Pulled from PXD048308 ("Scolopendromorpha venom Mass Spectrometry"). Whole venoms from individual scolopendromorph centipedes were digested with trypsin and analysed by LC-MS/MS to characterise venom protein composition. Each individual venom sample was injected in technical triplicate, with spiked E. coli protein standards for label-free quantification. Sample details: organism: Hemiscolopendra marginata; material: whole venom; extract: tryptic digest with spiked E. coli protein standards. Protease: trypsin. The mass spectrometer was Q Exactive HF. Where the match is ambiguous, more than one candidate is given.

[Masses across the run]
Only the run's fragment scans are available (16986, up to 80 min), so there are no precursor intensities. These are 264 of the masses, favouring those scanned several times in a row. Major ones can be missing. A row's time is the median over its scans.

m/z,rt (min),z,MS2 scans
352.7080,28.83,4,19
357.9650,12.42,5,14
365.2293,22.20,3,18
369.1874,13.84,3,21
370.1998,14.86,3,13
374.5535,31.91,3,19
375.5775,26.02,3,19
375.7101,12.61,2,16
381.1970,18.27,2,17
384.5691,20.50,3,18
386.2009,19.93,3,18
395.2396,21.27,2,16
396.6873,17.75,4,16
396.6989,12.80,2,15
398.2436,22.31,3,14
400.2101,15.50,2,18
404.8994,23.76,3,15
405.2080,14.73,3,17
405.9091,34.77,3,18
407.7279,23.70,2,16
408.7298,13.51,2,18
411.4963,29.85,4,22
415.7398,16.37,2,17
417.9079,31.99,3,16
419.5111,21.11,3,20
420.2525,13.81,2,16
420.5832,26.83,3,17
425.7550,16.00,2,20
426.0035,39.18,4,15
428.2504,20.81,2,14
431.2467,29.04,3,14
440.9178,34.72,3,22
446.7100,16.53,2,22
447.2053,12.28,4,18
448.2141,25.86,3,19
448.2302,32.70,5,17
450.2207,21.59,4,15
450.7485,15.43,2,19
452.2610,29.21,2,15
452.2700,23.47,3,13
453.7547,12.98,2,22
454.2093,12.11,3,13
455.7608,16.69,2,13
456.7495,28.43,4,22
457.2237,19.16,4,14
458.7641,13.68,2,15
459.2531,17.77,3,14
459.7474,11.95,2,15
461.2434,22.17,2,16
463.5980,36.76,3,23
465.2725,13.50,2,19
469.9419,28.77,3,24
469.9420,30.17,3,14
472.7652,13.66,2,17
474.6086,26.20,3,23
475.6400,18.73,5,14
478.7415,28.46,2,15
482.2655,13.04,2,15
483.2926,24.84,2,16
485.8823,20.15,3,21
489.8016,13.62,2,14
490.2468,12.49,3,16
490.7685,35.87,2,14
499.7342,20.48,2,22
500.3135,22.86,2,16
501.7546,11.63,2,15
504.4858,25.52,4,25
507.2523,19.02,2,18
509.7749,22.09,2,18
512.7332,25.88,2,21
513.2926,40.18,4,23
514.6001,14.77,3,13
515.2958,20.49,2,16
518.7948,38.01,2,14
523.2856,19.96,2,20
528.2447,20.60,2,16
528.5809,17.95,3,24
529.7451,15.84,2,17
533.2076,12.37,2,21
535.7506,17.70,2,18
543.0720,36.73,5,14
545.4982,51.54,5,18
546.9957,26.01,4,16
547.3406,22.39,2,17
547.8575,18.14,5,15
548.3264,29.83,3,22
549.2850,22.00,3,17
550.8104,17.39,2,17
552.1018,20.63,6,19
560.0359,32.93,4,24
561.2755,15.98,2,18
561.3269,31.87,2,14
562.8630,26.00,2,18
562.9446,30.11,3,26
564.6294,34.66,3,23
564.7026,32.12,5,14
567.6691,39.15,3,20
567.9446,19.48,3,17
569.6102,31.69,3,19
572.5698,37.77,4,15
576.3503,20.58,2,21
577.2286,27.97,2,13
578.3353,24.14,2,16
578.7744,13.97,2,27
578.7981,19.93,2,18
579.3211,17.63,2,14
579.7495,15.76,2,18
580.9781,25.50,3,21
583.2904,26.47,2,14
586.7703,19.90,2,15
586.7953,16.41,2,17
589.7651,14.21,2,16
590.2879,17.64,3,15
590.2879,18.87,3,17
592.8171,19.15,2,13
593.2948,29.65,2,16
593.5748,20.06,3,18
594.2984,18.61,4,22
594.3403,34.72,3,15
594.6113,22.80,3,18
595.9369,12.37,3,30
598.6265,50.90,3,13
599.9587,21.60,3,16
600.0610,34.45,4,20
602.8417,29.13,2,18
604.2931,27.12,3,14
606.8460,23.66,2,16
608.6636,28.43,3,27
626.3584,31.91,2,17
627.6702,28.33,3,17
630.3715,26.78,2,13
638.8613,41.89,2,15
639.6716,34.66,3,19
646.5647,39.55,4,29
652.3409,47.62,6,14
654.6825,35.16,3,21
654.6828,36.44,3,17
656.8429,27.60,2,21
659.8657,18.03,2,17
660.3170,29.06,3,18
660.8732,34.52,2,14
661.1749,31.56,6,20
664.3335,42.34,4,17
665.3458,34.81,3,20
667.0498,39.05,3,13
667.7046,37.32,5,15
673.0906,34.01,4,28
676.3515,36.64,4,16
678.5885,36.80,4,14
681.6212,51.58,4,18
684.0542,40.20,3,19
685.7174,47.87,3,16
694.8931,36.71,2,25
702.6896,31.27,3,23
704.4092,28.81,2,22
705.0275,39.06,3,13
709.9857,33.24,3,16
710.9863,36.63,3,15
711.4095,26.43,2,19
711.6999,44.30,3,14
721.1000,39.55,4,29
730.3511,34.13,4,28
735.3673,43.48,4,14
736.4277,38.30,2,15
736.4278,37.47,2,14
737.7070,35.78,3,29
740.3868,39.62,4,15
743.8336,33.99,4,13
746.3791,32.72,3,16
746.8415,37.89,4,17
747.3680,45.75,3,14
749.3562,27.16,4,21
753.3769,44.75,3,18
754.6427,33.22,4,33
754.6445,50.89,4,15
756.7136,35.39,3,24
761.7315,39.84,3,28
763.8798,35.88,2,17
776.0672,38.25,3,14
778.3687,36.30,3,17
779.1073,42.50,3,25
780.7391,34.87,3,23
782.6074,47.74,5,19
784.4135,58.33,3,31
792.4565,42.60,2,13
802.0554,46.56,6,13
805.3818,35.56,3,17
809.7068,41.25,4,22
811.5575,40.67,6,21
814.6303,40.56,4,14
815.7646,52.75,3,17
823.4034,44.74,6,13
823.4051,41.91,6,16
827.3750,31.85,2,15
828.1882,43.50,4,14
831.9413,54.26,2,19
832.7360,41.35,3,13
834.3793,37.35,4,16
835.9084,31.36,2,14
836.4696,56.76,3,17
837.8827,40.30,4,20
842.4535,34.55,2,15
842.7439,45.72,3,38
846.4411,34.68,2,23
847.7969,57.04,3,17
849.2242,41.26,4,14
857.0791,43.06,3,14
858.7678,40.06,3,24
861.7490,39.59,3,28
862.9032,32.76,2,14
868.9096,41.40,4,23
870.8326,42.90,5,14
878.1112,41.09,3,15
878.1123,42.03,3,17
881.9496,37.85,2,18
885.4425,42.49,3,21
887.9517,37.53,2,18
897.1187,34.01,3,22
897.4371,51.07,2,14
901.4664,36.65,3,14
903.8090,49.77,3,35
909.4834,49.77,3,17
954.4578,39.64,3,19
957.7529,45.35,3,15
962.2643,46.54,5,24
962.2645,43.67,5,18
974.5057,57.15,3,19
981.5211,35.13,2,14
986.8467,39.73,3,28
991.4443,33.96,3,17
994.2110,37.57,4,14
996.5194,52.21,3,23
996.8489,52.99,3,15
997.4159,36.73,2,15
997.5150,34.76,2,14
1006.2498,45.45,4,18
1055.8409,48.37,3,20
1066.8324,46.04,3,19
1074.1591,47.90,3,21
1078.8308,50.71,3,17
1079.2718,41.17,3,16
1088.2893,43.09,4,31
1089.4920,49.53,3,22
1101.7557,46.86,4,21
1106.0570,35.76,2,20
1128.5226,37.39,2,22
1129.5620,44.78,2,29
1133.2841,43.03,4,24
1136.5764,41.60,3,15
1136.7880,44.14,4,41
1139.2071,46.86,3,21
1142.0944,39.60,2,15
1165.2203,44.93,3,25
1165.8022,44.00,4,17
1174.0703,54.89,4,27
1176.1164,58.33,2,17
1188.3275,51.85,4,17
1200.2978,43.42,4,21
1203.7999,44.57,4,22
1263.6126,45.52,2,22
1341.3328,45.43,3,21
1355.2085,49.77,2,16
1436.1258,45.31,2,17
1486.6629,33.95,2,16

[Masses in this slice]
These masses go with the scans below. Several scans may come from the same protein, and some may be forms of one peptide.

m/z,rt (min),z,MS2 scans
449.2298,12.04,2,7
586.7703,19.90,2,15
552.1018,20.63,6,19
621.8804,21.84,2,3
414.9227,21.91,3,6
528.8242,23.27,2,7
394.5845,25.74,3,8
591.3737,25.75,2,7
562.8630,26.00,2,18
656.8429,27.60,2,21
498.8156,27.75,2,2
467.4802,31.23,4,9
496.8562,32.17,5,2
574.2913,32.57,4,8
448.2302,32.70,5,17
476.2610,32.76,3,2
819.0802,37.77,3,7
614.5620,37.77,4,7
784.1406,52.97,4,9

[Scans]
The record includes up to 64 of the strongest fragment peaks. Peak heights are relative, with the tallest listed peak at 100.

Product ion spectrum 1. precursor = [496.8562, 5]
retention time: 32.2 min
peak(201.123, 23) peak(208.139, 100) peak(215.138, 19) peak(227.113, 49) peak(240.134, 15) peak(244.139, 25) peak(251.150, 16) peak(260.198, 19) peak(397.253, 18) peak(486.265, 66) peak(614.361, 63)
Ranked matches:
* SRIEKVEILRDFYC[+57.0215]NC[+57.0215]HIK, probability 90%
Source protein: SLPTX15 (A0A646QDX6, Hemiscolopendra marginata)
Marked peaks: 260.20 (y(2)) | 397.25 (y(3)) | 244.14 (b(2)) | 486.27 (b(4)) | 614.36 (b(5)) | 227.11 (b(2)-NH3) | 251.15 (HI internal)

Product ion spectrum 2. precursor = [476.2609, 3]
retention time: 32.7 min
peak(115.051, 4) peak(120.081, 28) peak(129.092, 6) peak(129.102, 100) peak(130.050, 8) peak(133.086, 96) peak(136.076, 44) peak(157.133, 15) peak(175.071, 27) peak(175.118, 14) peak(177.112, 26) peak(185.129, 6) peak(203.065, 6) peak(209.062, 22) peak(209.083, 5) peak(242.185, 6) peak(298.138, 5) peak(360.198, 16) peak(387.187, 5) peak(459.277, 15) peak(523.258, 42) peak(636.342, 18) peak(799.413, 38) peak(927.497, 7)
Ranked matches:
* DSLALKYIYANR, probability 99%
Source protein: SLPTX10 (A0A646QDG0, Hemiscolopendra marginata)
Marked peaks: 175.12 (y(1)) | 360.20 (y(3)) | 523.26 (y(4)) | 636.34 (y(5)) | 799.41 (y(6)) | 927.50 (y(7)) | 203.07 (b(2)) | 387.19 (b(4)) | 298.14 (b(3)-H2O) | 175.07 (a(2)) | 136.08 (imm(Y))

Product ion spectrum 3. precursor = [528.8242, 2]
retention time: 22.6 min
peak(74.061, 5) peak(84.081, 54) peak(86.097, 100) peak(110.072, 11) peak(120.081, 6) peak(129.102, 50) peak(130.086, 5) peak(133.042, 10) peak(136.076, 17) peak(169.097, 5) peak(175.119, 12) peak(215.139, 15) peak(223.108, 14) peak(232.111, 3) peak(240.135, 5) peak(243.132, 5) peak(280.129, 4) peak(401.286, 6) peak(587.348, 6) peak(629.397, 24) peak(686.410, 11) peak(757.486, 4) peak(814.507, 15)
Ranked matches:
* IEKVE[+57.0215]ILR, probability 55%
* IEK[+57.0215]VEILR, probability 15%
* none of these, probability 30%
Source protein: SLPTX15 (A0A646QDX6, Hemiscolopendra marginata), if the peptide is right
Marked peaks, assuming the first: 175.12 (y(1)) | 401.29 (y(3)) | 587.35 (y(4)) | 686.41 (y(5)) | 814.51 (y(6)) | 243.13 (b(2)) | 215.14 (a(2)) | 84.08 (imm(K-NH3)) | 86.10 (imm(L/I))

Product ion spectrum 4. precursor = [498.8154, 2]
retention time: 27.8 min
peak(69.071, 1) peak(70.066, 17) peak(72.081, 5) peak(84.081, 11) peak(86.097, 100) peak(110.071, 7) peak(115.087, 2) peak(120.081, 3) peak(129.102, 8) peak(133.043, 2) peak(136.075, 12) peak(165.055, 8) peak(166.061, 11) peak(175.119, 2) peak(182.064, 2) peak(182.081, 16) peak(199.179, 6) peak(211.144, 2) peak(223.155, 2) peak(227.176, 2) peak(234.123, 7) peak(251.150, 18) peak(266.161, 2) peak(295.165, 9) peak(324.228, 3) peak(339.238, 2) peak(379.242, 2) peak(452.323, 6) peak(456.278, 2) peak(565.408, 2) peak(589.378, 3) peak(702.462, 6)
Ranked matches:
* IHKPILLY, probability 99%
Source protein: Venom protein (A0A646QCB0, Hemiscolopendra marginata)
Marked peaks: 182.08 (y(1)) | 295.17 (y(2)) | 251.15 (b(2)) | 379.24 (b(3)) | 589.38 (b(5)) | 702.46 (b(6)) | 223.16 (a(2)) | 199.18 (IL-CO internal) | 211.14 (PI internal) | 227.18 (IL internal) | 266.16 (HK internal) | 324.23 (PIL internal) | 339.24 (KPI internal) | 452.32 (KPIL internal) | 70.07 (imm(P)) | 84.08 (imm(K-NH3)) | 86.10 (imm(L/I)) | 110.07 (imm(H)) | 136.08 (imm(Y))

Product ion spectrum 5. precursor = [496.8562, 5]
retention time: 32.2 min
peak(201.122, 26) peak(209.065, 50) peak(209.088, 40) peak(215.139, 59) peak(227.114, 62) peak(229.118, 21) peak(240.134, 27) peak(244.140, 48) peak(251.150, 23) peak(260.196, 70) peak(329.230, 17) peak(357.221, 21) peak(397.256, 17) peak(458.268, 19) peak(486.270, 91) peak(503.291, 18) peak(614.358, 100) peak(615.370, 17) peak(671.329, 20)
Same precursor as scan 1 and at about the same time. The peaks in common include scan 1's b(2), b(4), b(5), y(2) and y(3).
Ranked matches:
* SRIEKVEILRDFYC[+57.0215]NC[+57.0215]HIK, probability 90%
Source protein: SLPTX15 (A0A646QDX6, Hemiscolopendra marginata)
Marked peaks: 260.20 (y(2)) | 397.26 (y(3)) | 671.33 (y(5)) | 244.14 (b(2)) | 357.22 (b(3)) | 486.27 (b(4)) | 614.36 (b(5)) | 227.11 (b(2)-NH3) | 329.23 (a(3)) | 458.27 (a(4)) | 201.12 (VE-CO internal) | 229.12 (VE internal) | 251.15 (HI internal)

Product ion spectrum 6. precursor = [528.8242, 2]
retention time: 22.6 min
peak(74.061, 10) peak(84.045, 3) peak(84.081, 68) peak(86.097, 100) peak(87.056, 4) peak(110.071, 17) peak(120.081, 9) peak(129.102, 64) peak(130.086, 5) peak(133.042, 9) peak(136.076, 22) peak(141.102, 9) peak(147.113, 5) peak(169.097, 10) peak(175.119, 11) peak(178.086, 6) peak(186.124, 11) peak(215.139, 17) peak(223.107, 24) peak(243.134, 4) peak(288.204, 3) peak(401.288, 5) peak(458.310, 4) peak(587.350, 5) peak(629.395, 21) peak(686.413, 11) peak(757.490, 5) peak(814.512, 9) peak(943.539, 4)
Ranked matches:
* IEKVE[+57.0215]ILR, probability 65%
* IEK[+57.0215]VEILR, probability 10%
* none of these, probability 25%
Source protein: SLPTX15 (A0A646QDX6, Hemiscolopendra marginata), if the peptide is right
Marked peaks, assuming the first: 175.12 (y(1)) | 288.20 (y(2)) | 401.29 (y(3)) | 587.35 (y(4)) | 686.41 (y(5)) | 814.51 (y(6)) | 943.54 (y(7)) | 243.13 (b(2)) | 215.14 (a(2)) | 84.05 (imm(E-H2O)) | 84.08 (imm(K-NH3)) | 86.10 (imm(L/I))

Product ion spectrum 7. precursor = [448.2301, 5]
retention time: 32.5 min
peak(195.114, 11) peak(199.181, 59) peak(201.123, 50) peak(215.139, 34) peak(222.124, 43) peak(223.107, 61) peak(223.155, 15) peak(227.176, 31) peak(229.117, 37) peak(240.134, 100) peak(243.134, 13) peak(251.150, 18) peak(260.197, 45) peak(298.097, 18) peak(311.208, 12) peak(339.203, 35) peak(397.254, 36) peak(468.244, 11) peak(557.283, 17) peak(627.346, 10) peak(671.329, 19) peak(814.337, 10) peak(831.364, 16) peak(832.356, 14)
Against scan 1, this peptide measures about 243.13 Da lighter. The peaks in common include that scan's y(2) and y(3). Moved by the same mass: that scan's b(4) to 243.13 (b(2) here).
Ranked matches:
* IEKVEILRDFYC[+57.0215]NC[+57.0215]HIK, probability 90%
Source protein: SLPTX15 (A0A646QDX6, Hemiscolopendra marginata)
Marked peaks: 260.20 (y(2)) | 397.25 (y(3)) | 557.28 (y(4)) | 671.33 (y(5)) | 831.36 (y(6)) | 243.13 (b(2)) | 814.34 (y(6)-NH3) | 215.14 (a(2))

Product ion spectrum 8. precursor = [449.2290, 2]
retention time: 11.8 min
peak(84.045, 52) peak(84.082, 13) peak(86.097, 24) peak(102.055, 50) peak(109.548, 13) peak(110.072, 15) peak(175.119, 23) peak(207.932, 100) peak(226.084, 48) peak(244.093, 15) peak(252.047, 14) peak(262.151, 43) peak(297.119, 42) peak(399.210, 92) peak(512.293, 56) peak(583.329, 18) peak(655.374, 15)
Ranked matches:
* ENAAIHSR, probability 99%
Source protein: Venom protein (A0A646QF75, Hemiscolopendra marginata)
Marked peaks: 175.12 (y(1)) | 262.15 (y(2)) | 399.21 (y(3)) | 512.29 (y(4)) | 583.33 (y(5)) | 244.09 (b(2)) | 226.08 (b(2)-H2O) | 297.12 (b(3)-H2O) | 102.06 (a(1)) | 84.05 (imm(E-H2O)) | 86.10 (imm(L/I)) | 110.07 (imm(H))

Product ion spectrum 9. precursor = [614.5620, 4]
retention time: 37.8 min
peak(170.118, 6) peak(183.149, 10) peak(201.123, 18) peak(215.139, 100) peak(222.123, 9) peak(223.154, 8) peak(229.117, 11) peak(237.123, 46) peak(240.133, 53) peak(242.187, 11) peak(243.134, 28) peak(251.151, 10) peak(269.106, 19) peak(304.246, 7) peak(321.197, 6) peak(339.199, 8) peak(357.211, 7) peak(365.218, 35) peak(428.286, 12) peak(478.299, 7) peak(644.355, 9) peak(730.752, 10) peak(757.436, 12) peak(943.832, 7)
Ranked matches:
* IEKVEILRDFYC[+57.0215]NC[+57.0215]HIKFA, probability 60%
* none of these, probability 40%
Source protein: SLPTX15 (A0A646QDX6, Hemiscolopendra marginata), if the peptide is right
Marked peaks: 237.12 (y(2)) | 365.22 (y(3)) | 478.30 (y(4)) | 243.13 (b(2)) | 215.14 (a(2)) | 201.12 (VE-CO internal) | 223.15 (HI-CO internal) | 229.12 (VE internal) | 242.19 (IK internal) | 251.15 (HI internal) | 357.21 (EKV internal)

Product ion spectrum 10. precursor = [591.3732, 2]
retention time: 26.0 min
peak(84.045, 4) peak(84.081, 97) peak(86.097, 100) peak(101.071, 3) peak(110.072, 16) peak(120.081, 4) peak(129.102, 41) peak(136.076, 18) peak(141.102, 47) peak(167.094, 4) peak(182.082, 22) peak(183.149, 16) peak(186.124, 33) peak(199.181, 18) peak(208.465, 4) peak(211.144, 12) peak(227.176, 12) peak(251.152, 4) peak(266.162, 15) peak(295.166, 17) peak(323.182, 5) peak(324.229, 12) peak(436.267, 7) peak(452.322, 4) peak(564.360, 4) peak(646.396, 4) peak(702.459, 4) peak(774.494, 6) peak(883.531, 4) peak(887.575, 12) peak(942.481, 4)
Ranked matches:
* KIH[+57.0215]KPILLY, probability 40%
* K[+57.0215]IHKPILLY, probability 30%
* [+57.0215]-KIHKPILLY, probability 15%
* none of these, probability 15%
Source protein: Venom protein (A0A646QCB0, Hemiscolopendra marginata)
Marked peaks, assuming the first: 182.08 (y(1)) | 295.17 (y(2)) | 436.27 (b(3)) | 564.36 (b(4)) | 774.49 (b(6)) | 887.58 (b(7)) | 324.23 (PIL internal) | 452.32 (KPIL internal) | 84.08 (imm(K-NH3)) | 86.10 (imm(L/I)) | 110.07 (imm(H)) | 136.08 (imm(Y))

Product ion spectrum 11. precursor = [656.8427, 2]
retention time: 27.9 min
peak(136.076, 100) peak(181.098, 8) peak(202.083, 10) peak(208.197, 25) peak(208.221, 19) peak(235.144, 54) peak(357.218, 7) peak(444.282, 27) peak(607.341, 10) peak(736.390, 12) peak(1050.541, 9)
Ranked matches:
* VYSNIEYPTVK, probability 90%
Source protein: Venom protein (A0A646QF75, Hemiscolopendra marginata)
Marked peaks: 444.28 (y(4)) | 607.34 (y(5)) | 736.39 (y(6)) | 1050.54 (y(9)) | 235.14 (a(2)) | 202.08 (SN internal) | 136.08 (imm(Y))

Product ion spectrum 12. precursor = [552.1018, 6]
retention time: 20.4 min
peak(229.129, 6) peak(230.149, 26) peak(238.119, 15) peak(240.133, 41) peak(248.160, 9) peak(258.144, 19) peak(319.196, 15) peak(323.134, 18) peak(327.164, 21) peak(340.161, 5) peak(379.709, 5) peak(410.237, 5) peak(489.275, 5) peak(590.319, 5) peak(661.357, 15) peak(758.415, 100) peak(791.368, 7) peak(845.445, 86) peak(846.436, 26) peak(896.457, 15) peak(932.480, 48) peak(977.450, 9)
Ranked matches:
* KHRDLDTWYKEQSAAM[+15.9949]SQEAASPATVQSR, probability 55%
* none of these, probability 45%
Marked peaks: 489.28 (y(4)) | 590.32 (y(5)) | 661.36 (y(6)) | 758.42 (y(7)) | 379.71 (y(7)++) | 845.45 (y(8)) | 230.15 (KE-CO internal) | 240.13 (KE-H2O internal) | 258.14 (KE internal) | 327.16 (AASP internal)

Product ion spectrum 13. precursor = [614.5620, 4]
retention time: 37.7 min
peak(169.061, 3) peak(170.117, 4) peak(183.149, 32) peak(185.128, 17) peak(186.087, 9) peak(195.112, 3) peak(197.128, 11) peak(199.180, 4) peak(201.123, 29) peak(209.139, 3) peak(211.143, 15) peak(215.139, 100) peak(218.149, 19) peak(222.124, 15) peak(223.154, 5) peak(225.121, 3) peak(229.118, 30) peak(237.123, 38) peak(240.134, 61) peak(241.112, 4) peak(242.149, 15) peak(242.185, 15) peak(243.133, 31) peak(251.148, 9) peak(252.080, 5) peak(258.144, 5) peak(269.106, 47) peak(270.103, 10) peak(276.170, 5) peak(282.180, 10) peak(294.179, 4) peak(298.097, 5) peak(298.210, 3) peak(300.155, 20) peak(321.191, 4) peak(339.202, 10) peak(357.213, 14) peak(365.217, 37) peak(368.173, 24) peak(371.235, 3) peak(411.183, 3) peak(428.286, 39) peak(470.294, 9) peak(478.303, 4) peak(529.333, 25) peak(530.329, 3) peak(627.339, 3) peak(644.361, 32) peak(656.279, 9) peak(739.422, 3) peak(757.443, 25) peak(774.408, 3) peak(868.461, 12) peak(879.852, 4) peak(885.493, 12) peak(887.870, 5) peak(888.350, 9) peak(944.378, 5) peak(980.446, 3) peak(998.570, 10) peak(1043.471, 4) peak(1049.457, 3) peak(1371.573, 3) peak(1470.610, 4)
Compared with scan 7, the neutral mass is about 218.10 Da heavier. Shared peaks include that scan's b(2). Moved by the same mass: scan 7's y(2) to 478.30 (y(4) here), y(6) to 1049.46 (y(8) here).
Ranked matches:
* IEKVEILRDFYC[+57.0215]NC[+57.0215]HIKFA, probability 90%
Source protein: SLPTX15 (A0A646QDX6, Hemiscolopendra marginata)
Marked peaks: 237.12 (y(2)) | 365.22 (y(3)) | 478.30 (y(4)) | 1049.46 (y(8)) | 243.13 (b(2)) | 371.24 (b(3)) | 470.29 (b(4)) | 225.12 (b(2)-H2O) | 980.45 (b(15)-H2O++) | 215.14 (a(2)) | 339.20 (EKV-H2O internal) | 357.21 (EKV internal) | 411.18 (C[+57.0215]HI internal)

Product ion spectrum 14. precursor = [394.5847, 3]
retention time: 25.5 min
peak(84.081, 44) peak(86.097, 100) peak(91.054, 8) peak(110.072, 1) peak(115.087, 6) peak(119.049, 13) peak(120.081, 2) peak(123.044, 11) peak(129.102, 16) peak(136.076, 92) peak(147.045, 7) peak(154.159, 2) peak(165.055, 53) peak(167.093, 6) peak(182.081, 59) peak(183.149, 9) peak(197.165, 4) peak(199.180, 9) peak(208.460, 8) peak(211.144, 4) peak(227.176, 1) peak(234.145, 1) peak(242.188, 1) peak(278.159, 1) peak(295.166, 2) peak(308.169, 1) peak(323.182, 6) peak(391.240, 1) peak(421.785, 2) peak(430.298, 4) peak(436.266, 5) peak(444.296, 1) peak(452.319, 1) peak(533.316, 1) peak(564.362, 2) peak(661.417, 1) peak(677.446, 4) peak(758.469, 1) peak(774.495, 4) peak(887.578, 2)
Against scan 4, the neutral mass is about 185.12 Da heavier. The peaks in common include scan 4's y(1) and y(2). Moved by the same mass: that scan's b(2) to 436.27 (b(3) here), b(3) to 564.36 (b(4) here), b(5) to 774.50 (b(6) here), b(6) to 887.58 (b(7) here).
Ranked matches:
* KIH[+57.0215]KPILLY, probability 75%
* none of these, probability 25%
Source protein: Venom protein (A0A646QCB0, Hemiscolopendra marginata), if the peptide is right
Marked peaks: 182.08 (y(1)) | 295.17 (y(2)) | 242.19 (b(2)) | 436.27 (b(3)) | 564.36 (b(4)) | 661.42 (b(5)) | 774.50 (b(6)) | 887.58 (b(7)) | 444.30 (b(7)++) | 183.15 (PI-CO internal) | 199.18 (IL-CO internal) | 211.14 (PI internal) | 227.18 (IL internal) | 323.18 (H[+57.0215]K internal) | 533.32 (IH[+57.0215]KP internal) | 84.08 (imm(K-NH3)) | 86.10 (imm(L/I)) | 110.07 (imm(H)) | 136.08 (imm(Y))

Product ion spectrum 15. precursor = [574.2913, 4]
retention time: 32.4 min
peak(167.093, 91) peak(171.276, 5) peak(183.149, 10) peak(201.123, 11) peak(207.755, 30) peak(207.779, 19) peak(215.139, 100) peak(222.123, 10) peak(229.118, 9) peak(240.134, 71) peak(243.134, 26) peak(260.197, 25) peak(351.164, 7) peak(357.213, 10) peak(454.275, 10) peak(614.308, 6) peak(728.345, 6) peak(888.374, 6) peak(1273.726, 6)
Ranked matches:
* IEKVEILRDFYC[+57.0215]NC[+57.0215]H[+57.0215]IK, probability 40%
* none of these, probability 60%
Source protein: SLPTX15 (A0A646QDX6, Hemiscolopendra marginata), if the peptide is right
Marked peaks: 260.20 (y(2)) | 454.28 (y(3)) | 614.31 (y(4)) | 728.35 (y(5)) | 888.37 (y(6)) | 243.13 (b(2)) | 215.14 (a(2)) | 357.21 (EKV internal)

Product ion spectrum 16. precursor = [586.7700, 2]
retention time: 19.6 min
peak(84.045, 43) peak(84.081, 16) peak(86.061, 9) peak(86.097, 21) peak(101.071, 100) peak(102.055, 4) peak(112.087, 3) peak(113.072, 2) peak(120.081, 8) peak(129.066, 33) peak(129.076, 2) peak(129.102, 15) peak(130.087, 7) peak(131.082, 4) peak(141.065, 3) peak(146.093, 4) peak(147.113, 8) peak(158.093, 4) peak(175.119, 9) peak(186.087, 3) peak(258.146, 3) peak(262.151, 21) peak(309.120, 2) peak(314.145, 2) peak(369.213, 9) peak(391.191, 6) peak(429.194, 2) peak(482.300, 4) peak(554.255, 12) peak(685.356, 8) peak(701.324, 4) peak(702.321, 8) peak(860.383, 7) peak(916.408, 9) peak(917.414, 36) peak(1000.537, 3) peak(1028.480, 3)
Ranked matches:
* GAQGGTFYESR, probability 99%
Source protein: Venom protein (A0A646QF75, Hemiscolopendra marginata)
Marked peaks: 175.12 (y(1)) | 262.15 (y(2)) | 391.19 (y(3)) | 554.26 (y(4)) | 701.32 (y(5)) | 916.41 (y(8)) | 129.07 (b(2)) | 314.15 (b(4)) | 158.09 (y(1)-NH3) | 101.07 (a(2)) | 186.09 (QG internal) | 84.05 (imm(E-H2O)) | 102.06 (imm(E)) | 112.09 (imm(R-NH3)) | 120.08 (imm(F))

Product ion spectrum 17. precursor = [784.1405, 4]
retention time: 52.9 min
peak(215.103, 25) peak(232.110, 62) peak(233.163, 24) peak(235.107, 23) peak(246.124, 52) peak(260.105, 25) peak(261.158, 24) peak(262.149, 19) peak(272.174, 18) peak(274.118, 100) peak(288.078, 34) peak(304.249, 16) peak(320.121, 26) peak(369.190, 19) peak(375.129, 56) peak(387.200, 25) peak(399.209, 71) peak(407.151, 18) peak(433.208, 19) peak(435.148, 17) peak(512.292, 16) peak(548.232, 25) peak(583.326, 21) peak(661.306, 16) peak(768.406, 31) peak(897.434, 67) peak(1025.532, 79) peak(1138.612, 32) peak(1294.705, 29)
Compared with scan 8, this peptide measures about 2236.09 Da heavier. Recurring here: scan 8's y(2), y(3), y(4) and y(5).
Ranked matches:
* VDGDFLLSWIC[+57.0215]VDFGDGVIKENAAIHSR, probability 90%
Source protein: Venom protein (A0A646QF75, Hemiscolopendra marginata)
Marked peaks: 262.15 (y(2)) | 399.21 (y(3)) | 512.29 (y(4)) | 583.33 (y(5)) | 768.41 (y(7)) | 897.43 (y(8)) | 1025.53 (y(9)) | 1138.61 (y(10)) | 1294.71 (y(12)) | 215.10 (b(2)) | 320.12 (GDF internal) | 369.19 (LSW-H2O internal) | 375.13 (C[+57.0215]VD internal) | 387.20 (LSW internal) | 433.21 (GDFL internal) | 435.15 (DGDF internal)

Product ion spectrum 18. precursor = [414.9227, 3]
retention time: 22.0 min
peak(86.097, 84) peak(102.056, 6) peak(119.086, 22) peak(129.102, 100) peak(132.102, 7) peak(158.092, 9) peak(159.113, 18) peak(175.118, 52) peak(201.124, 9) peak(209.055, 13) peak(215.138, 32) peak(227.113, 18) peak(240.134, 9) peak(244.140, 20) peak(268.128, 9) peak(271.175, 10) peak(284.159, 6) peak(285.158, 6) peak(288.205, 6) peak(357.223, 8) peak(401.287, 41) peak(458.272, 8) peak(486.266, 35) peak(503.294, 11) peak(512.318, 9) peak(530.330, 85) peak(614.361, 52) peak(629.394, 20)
Compared with scan 1, this peptide measures about 1237.50 Da lighter. Recurring here: that scan's b(2), b(4) and b(5).
Ranked matches:
* SRIEKVEILR, probability 99%
Source protein: SLPTX15 (A0A646QDX6, Hemiscolopendra marginata)
Marked peaks: 175.12 (y(1)) | 288.21 (y(2)) | 401.29 (y(3)) | 530.33 (y(4)) | 629.39 (y(5)) | 244.14 (b(2)) | 357.22 (b(3)) | 486.27 (b(4)) | 614.36 (b(5)) | 158.09 (y(1)-NH3) | 271.18 (y(2)-NH3) | 512.32 (y(4)-H2O) | 227.11 (b(2)-NH3) | 458.27 (a(4)) | 86.10 (imm(L/I)) | 102.06 (imm(E))

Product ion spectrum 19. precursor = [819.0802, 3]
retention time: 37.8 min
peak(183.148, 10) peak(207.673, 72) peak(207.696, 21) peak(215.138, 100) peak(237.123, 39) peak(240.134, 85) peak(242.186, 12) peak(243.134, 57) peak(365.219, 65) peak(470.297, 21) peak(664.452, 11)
Same neutral mass as scan 13, in a different charge state and at about the same time. Shared peaks include scan 13's b(2), b(4), y(2) and y(3).
Ranked matches:
* IEKVEILRDFYC[+57.0215]NC[+57.0215]HIKFA, probability 60%
* none of these, probability 40%
Source protein: SLPTX15 (A0A646QDX6, Hemiscolopendra marginata), if the peptide is right
Marked peaks: 237.12 (y(2)) | 365.22 (y(3)) | 243.13 (b(2)) | 470.30 (b(4)) | 215.14 (a(2)) | 242.19 (IK internal)

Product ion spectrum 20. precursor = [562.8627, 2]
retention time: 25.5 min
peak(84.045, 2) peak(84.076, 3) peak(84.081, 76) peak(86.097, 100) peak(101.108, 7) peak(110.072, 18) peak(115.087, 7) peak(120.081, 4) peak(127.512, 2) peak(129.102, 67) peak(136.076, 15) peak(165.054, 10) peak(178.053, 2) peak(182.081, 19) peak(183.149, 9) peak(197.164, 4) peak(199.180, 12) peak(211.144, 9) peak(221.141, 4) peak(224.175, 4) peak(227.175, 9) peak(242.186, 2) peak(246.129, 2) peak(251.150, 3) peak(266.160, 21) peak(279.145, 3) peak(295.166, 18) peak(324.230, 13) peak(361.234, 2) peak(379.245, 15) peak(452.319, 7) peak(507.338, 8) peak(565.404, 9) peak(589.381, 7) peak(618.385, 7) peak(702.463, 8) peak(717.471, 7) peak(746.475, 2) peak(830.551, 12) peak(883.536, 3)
Relative to scan 4, the neutral mass is about 128.09 Da heavier. Recurring here: that scan's y(1) and y(2). Shifted by that mass: scan 4's b(2) to 379.25 (b(3) here), b(3) to 507.34 (b(4) here), b(5) to 717.47 (b(6) here), b(6) to 830.55 (b(7) here).
Ranked matches:
* KIHKPILLY, probability 99%
Source protein: Venom protein (A0A646QCB0, Hemiscolopendra marginata)
Marked peaks: 182.08 (y(1)) | 295.17 (y(2)) | 618.39 (y(5)) | 746.48 (y(6)) | 883.54 (y(7)) | 242.19 (b(2)) | 379.25 (b(3)) | 507.34 (b(4)) | 717.47 (b(6)) | 830.55 (b(7)) | 224.18 (b(2)-H2O) | 361.23 (b(3)-H2O) | 101.11 (a(1)) | 183.15 (PI-CO internal) | 199.18 (IL-CO internal) | 211.14 (PI internal) | 227.18 (IL internal) | 251.15 (IH internal) | 266.16 (HK internal) | 452.32 (KPIL internal) | 84.08 (imm(K-NH3)) | 86.10 (imm(L/I)) | 110.07 (imm(H)) | 136.08 (imm(Y))

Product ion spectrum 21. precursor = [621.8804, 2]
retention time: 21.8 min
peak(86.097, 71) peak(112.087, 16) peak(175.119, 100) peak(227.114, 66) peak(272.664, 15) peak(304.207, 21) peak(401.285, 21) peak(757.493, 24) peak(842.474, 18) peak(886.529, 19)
Ranked matches:
* SRIEKVEILR, probability 90%
Source protein: SLPTX15 (A0A646QDX6, Hemiscolopendra marginata)
Marked peaks: 175.12 (y(1)) | 401.29 (y(3)) | 757.49 (y(6)) | 886.53 (y(7)) | 842.47 (b(7)) | 227.11 (b(2)-NH3) | 86.10 (imm(L/I)) | 112.09 (imm(R-NH3))

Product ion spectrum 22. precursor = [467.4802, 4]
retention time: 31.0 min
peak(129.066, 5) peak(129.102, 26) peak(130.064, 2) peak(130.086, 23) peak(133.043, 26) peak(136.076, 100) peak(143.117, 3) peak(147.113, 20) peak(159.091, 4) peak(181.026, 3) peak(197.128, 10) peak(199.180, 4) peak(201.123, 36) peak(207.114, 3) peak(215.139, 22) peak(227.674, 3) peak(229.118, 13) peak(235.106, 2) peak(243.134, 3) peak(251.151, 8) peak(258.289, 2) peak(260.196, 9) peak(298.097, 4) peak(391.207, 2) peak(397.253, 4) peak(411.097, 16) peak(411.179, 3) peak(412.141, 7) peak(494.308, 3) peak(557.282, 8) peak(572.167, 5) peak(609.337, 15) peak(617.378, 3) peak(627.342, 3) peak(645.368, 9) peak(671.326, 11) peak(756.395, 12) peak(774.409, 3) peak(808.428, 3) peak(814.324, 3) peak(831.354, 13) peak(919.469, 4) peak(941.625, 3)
Against scan 7, the neutral mass is about 370.22 Da lighter. The peaks in common include scan 7's y(2), y(3), y(4), y(5) and y(6).
Ranked matches:
* VEILRDFYC[+57.0215]NC[+57.0215]HIK, probability 99%
Source protein: SLPTX15 (A0A646QDX6, Hemiscolopendra marginata)
Marked peaks: 147.11 (y(1)) | 260.20 (y(2)) | 397.25 (y(3)) | 557.28 (y(4)) | 671.33 (y(5)) | 831.35 (y(6)) | 229.12 (b(2)) | 129.10 (y(1)-H2O) | 130.09 (y(1)-NH3) | 814.32 (y(6)-NH3) | 201.12 (a(2)) | 215.14 (EI-CO internal) | 243.13 (EI internal) | 251.15 (HI internal) | 298.10 (C[+57.0215]H internal) | 411.18 (C[+57.0215]HI internal) | 412.14 (NC[+57.0215]H internal) | 572.17 (C[+57.0215]NC[+57.0215]H internal) | 133.04 (imm(C(cam))) | 136.08 (imm(Y))

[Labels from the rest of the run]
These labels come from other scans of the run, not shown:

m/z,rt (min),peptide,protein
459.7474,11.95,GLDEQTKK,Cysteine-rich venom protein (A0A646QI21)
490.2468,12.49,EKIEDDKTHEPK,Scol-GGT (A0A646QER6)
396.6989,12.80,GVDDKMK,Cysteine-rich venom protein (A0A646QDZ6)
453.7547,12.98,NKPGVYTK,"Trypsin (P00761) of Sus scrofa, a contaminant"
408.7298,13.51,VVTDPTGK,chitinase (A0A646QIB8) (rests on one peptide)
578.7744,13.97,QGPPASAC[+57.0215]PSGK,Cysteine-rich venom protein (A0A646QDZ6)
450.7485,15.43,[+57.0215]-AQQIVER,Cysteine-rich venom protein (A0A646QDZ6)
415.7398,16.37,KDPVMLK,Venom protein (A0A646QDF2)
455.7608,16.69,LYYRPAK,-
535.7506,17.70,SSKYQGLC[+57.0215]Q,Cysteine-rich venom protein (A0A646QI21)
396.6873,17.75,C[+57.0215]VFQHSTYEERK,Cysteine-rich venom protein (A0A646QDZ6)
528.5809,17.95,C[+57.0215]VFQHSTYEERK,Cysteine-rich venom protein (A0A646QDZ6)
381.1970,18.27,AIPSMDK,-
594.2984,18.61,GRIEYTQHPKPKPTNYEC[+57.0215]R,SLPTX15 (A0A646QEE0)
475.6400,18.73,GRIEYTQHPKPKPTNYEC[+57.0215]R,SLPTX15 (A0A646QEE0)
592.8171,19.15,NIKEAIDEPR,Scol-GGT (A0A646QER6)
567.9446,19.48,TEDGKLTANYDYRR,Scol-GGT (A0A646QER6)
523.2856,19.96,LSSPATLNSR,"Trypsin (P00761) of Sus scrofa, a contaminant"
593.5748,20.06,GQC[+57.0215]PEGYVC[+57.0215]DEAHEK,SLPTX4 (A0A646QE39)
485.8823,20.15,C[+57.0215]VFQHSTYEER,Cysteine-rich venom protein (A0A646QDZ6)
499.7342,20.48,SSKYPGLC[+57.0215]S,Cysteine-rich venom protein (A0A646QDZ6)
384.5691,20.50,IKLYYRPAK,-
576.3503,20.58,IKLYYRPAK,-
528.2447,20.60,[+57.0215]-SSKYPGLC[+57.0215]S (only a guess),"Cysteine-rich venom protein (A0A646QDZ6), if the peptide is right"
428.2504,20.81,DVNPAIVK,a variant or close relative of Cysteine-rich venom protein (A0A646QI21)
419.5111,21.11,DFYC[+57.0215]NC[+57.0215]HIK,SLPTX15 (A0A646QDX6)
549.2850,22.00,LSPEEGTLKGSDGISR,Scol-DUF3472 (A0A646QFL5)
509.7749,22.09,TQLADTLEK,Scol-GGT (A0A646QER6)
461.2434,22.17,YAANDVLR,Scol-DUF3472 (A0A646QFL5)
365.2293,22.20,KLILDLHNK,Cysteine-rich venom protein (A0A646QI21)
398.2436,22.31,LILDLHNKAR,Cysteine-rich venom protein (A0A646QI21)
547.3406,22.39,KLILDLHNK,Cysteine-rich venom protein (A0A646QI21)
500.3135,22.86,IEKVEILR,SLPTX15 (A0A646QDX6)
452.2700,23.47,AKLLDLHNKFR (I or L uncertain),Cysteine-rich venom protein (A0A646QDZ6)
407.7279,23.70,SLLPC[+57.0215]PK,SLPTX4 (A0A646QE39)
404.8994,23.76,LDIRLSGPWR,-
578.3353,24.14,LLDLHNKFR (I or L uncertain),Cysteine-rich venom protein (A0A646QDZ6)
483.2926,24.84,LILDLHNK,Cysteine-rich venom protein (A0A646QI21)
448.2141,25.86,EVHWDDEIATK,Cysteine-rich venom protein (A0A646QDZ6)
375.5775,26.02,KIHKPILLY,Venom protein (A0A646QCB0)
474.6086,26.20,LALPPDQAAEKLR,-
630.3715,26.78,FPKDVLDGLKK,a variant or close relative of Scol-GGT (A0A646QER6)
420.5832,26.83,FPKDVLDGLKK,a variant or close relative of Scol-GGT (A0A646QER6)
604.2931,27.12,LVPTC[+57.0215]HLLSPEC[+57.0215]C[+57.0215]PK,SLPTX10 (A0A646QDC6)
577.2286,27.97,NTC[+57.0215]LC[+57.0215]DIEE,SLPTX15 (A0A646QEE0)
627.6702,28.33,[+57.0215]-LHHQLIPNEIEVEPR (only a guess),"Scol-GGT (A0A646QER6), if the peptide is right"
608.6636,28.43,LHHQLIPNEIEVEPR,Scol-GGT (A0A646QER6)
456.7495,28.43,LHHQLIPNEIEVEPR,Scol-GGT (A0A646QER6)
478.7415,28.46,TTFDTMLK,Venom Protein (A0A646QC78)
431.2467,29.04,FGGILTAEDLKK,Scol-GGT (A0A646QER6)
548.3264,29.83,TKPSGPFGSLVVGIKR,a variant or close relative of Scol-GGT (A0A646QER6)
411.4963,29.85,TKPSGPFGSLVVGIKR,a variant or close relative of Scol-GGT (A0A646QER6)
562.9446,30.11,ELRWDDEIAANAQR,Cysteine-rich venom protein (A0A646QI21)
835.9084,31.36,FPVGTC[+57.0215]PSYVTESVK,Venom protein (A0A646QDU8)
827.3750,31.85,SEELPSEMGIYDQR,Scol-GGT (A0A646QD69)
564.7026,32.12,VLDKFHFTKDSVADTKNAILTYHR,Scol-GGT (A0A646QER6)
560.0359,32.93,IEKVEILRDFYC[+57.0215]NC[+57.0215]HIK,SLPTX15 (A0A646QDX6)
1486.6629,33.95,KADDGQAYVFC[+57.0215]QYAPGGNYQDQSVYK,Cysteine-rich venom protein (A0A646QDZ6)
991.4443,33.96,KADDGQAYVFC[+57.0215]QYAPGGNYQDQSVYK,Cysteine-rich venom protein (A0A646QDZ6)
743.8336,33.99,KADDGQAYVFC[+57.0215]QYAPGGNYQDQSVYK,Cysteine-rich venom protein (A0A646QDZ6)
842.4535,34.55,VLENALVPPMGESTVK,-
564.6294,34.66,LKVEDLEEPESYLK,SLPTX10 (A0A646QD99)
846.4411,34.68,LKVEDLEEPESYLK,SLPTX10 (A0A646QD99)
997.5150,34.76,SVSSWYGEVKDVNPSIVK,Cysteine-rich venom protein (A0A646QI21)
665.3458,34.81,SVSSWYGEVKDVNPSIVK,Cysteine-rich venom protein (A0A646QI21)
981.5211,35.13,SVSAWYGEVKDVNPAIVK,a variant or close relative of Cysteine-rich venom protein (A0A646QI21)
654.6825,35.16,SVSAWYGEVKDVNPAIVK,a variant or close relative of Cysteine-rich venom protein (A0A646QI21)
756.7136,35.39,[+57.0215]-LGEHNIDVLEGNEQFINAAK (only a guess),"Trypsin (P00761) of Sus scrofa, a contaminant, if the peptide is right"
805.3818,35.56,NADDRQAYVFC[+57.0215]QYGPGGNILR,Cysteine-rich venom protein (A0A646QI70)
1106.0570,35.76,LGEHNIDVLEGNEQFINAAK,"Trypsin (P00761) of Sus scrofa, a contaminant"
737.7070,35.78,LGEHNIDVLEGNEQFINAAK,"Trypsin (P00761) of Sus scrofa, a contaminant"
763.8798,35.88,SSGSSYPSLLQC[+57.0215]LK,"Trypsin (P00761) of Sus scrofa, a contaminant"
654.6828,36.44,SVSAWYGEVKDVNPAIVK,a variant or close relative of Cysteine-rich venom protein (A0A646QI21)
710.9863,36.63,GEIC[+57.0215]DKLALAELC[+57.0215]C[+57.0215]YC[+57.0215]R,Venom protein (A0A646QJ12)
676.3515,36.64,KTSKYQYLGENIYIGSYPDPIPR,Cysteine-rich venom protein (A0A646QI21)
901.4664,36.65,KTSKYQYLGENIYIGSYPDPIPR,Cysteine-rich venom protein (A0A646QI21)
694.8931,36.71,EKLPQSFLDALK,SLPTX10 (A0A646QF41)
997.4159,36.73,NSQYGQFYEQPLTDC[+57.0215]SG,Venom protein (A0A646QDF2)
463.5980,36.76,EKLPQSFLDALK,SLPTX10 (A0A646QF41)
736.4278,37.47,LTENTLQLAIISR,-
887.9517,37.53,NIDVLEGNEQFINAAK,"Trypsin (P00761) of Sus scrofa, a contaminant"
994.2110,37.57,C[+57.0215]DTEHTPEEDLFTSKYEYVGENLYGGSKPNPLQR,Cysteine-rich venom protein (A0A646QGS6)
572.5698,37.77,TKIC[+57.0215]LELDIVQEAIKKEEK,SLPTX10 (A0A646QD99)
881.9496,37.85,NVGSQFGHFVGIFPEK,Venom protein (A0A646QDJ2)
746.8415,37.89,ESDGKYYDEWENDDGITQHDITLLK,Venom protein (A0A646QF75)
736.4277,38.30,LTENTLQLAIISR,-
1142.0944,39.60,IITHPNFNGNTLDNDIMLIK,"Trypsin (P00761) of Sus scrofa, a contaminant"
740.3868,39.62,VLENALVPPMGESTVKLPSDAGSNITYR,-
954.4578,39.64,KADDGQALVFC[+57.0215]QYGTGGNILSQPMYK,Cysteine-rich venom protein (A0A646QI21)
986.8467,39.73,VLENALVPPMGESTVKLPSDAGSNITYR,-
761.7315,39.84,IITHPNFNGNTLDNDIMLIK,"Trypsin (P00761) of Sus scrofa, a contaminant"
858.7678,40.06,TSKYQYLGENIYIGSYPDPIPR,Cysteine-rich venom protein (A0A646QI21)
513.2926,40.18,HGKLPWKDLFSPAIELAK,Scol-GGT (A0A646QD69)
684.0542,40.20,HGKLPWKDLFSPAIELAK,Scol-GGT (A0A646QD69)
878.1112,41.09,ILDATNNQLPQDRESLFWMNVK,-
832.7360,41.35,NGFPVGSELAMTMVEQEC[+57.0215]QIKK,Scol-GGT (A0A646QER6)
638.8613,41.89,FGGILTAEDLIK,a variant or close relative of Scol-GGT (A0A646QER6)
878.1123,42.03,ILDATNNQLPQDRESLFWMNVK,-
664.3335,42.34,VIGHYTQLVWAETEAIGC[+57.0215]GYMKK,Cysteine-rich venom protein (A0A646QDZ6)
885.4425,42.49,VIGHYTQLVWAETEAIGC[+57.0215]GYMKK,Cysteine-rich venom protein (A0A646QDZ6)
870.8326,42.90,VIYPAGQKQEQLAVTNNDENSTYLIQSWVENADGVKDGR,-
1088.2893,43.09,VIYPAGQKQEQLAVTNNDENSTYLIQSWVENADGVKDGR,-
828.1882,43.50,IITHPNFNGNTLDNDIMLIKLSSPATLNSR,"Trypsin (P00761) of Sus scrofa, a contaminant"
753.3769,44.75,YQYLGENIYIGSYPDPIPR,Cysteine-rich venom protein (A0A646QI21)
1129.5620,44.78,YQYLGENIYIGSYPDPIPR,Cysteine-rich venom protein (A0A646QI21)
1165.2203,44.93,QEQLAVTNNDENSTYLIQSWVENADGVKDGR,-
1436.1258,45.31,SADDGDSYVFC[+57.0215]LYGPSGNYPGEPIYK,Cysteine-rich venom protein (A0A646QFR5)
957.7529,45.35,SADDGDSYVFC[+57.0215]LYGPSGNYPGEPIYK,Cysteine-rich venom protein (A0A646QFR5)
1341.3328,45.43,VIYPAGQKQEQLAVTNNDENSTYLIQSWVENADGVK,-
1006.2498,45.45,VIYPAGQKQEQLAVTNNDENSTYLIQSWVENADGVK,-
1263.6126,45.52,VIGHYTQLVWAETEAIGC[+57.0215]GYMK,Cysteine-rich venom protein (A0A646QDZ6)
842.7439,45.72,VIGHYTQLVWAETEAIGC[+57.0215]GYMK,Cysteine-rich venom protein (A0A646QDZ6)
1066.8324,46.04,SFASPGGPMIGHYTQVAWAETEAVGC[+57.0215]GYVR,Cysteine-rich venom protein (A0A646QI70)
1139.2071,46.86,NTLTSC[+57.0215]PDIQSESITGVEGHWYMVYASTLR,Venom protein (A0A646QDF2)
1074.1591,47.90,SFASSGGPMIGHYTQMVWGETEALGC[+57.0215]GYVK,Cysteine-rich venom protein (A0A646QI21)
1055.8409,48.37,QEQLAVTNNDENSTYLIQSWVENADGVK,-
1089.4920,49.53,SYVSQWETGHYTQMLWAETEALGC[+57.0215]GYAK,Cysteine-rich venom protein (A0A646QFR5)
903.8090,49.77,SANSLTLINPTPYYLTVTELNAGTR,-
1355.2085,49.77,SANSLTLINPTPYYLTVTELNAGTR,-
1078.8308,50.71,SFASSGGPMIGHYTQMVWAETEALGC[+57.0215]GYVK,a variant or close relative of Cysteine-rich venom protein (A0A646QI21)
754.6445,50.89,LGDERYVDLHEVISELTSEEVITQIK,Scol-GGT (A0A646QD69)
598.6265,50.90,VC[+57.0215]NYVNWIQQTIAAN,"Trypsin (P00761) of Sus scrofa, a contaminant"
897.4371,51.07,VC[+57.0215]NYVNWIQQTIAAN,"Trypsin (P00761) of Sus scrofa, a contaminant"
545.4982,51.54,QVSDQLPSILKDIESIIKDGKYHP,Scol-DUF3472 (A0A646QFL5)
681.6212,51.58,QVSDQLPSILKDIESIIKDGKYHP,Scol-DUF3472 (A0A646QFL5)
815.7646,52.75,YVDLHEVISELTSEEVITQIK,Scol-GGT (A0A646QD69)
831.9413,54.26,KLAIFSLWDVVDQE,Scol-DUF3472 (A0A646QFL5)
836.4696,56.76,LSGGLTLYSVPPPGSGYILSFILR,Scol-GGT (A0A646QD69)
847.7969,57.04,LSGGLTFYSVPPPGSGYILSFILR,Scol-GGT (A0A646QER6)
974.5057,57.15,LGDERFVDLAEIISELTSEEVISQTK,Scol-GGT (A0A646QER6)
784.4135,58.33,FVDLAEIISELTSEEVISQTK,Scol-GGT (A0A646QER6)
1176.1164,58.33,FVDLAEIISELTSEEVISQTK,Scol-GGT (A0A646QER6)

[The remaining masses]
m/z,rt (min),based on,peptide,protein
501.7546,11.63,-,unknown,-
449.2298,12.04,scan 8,ENAAIHSR,Venom protein (A0A646QF75)
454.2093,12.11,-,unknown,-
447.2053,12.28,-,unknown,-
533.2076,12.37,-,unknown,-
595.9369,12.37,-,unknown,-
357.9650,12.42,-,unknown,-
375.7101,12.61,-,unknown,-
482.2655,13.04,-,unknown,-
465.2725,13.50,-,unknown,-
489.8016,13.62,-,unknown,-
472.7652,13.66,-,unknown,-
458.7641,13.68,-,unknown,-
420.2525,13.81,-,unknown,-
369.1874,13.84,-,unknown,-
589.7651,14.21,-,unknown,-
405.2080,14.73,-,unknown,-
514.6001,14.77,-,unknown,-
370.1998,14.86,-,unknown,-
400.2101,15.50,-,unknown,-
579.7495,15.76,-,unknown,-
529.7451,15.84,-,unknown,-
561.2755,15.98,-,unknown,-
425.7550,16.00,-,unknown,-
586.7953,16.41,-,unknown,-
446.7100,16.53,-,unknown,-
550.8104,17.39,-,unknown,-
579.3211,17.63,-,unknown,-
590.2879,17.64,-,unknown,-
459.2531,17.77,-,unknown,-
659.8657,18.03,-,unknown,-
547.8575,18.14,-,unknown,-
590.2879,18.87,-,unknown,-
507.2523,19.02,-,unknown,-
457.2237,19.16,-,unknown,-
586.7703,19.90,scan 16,GAQGGTFYESR,Venom protein (A0A646QF75)
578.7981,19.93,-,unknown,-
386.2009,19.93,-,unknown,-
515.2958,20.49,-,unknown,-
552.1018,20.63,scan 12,KHRDLDTWYKEQSAAM[+15.9949]SQEAASPATVQSR (uncertain),-
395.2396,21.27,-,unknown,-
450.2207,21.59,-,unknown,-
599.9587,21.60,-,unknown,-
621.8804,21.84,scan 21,SRIEKVEILR,SLPTX15 (A0A646QDX6)
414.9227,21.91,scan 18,SRIEKVEILR,SLPTX15 (A0A646QDX6)
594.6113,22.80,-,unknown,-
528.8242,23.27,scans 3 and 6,IEKVE[+57.0215]ILR (uncertain),"SLPTX15 (A0A646QDX6), if the peptide is right"
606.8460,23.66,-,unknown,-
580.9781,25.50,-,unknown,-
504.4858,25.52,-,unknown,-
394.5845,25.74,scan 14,KIH[+57.0215]KPILLY (uncertain),"Venom protein (A0A646QCB0), if the peptide is right"
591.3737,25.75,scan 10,KIH[+57.0215]KPILLY (site uncertain),Venom protein (A0A646QCB0)
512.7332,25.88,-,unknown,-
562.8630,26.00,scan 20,KIHKPILLY,Venom protein (A0A646QCB0)
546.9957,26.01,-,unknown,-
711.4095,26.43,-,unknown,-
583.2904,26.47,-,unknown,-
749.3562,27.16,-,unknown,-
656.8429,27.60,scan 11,VYSNIEYPTVK,Venom protein (A0A646QF75)
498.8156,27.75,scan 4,IHKPILLY,Venom protein (A0A646QCB0)
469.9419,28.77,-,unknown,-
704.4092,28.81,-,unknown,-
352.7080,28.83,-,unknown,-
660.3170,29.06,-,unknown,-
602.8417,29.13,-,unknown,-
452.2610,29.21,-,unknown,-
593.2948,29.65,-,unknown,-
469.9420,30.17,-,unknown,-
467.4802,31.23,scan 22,VEILRDFYC[+57.0215]NC[+57.0215]HIK,SLPTX15 (A0A646QDX6)
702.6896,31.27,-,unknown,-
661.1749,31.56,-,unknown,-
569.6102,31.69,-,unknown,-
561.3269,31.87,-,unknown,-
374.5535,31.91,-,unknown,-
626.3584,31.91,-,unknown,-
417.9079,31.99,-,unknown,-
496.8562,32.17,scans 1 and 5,SRIEKVEILRDFYC[+57.0215]NC[+57.0215]HIK,SLPTX15 (A0A646QDX6)
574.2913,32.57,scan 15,IEKVEILRDFYC[+57.0215]NC[+57.0215]H[+57.0215]IK (only a guess),"SLPTX15 (A0A646QDX6), if the peptide is right"
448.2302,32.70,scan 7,IEKVEILRDFYC[+57.0215]NC[+57.0215]HIK,SLPTX15 (A0A646QDX6)
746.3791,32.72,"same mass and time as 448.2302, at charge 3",IEKVEILRDFYC[+57.0215]NC[+57.0215]HIK,SLPTX15 (A0A646QDX6)
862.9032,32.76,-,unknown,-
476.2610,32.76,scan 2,DSLALKYIYANR,SLPTX10 (A0A646QDG0)
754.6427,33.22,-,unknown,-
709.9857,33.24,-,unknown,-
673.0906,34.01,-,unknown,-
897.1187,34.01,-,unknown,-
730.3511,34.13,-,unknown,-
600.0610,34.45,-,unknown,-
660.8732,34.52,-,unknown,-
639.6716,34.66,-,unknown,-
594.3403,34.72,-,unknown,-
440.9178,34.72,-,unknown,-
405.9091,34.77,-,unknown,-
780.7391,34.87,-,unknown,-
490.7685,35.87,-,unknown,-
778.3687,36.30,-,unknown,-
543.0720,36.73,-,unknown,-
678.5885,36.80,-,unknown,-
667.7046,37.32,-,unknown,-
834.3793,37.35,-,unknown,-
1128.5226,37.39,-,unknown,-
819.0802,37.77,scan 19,IEKVEILRDFYC[+57.0215]NC[+57.0215]HIKFA (uncertain),"SLPTX15 (A0A646QDX6), if the peptide is right"
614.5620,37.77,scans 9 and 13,IEKVEILRDFYC[+57.0215]NC[+57.0215]HIKFA,SLPTX15 (A0A646QDX6)
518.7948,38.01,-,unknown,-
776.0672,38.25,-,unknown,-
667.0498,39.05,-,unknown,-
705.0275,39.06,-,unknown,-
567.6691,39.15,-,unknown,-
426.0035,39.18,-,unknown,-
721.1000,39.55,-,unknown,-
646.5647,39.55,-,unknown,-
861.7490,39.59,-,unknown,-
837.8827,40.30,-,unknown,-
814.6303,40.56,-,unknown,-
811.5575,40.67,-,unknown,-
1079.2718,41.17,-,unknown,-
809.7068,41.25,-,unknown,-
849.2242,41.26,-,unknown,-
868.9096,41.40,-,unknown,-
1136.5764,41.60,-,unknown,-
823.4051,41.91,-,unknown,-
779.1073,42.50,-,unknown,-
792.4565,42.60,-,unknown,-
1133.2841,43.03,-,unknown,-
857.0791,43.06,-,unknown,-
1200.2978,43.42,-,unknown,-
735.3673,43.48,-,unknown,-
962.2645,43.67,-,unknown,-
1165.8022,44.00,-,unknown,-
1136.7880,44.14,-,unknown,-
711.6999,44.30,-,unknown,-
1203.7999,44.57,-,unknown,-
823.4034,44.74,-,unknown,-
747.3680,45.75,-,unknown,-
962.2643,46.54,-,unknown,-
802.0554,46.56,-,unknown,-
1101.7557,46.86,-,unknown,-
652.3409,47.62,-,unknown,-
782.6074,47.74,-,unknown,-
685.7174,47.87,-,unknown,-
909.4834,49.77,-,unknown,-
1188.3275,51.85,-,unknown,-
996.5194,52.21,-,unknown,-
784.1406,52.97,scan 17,VDGDFLLSWIC[+57.0215]VDFGDGVIKENAAIHSR,Venom protein (A0A646QF75)
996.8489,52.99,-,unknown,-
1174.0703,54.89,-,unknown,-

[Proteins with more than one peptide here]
- Scans 1, 5, 7, 13, 18, 21 and 22: 5 peptides of SLPTX15 (A0A646QDX6, Hemiscolopendra marginata). These scans cover residues 56-76 of its 76 residues. Scans 3, 6, 9, 15 and 19 may belong here too.
- Scans 4, 10 and 20: 2 peptides of Venom protein (A0A646QCB0, Hemiscolopendra marginata). These scans cover residues 63-71 of its 71 residues. Scan 14 may belong here too.
- Scans 8, 11, 16 and 17: 4 peptides of Venom protein (A0A646QF75, Hemiscolopendra marginata). These scans cover residues 39-49, 110-137 and 157-167 of its 171 residues.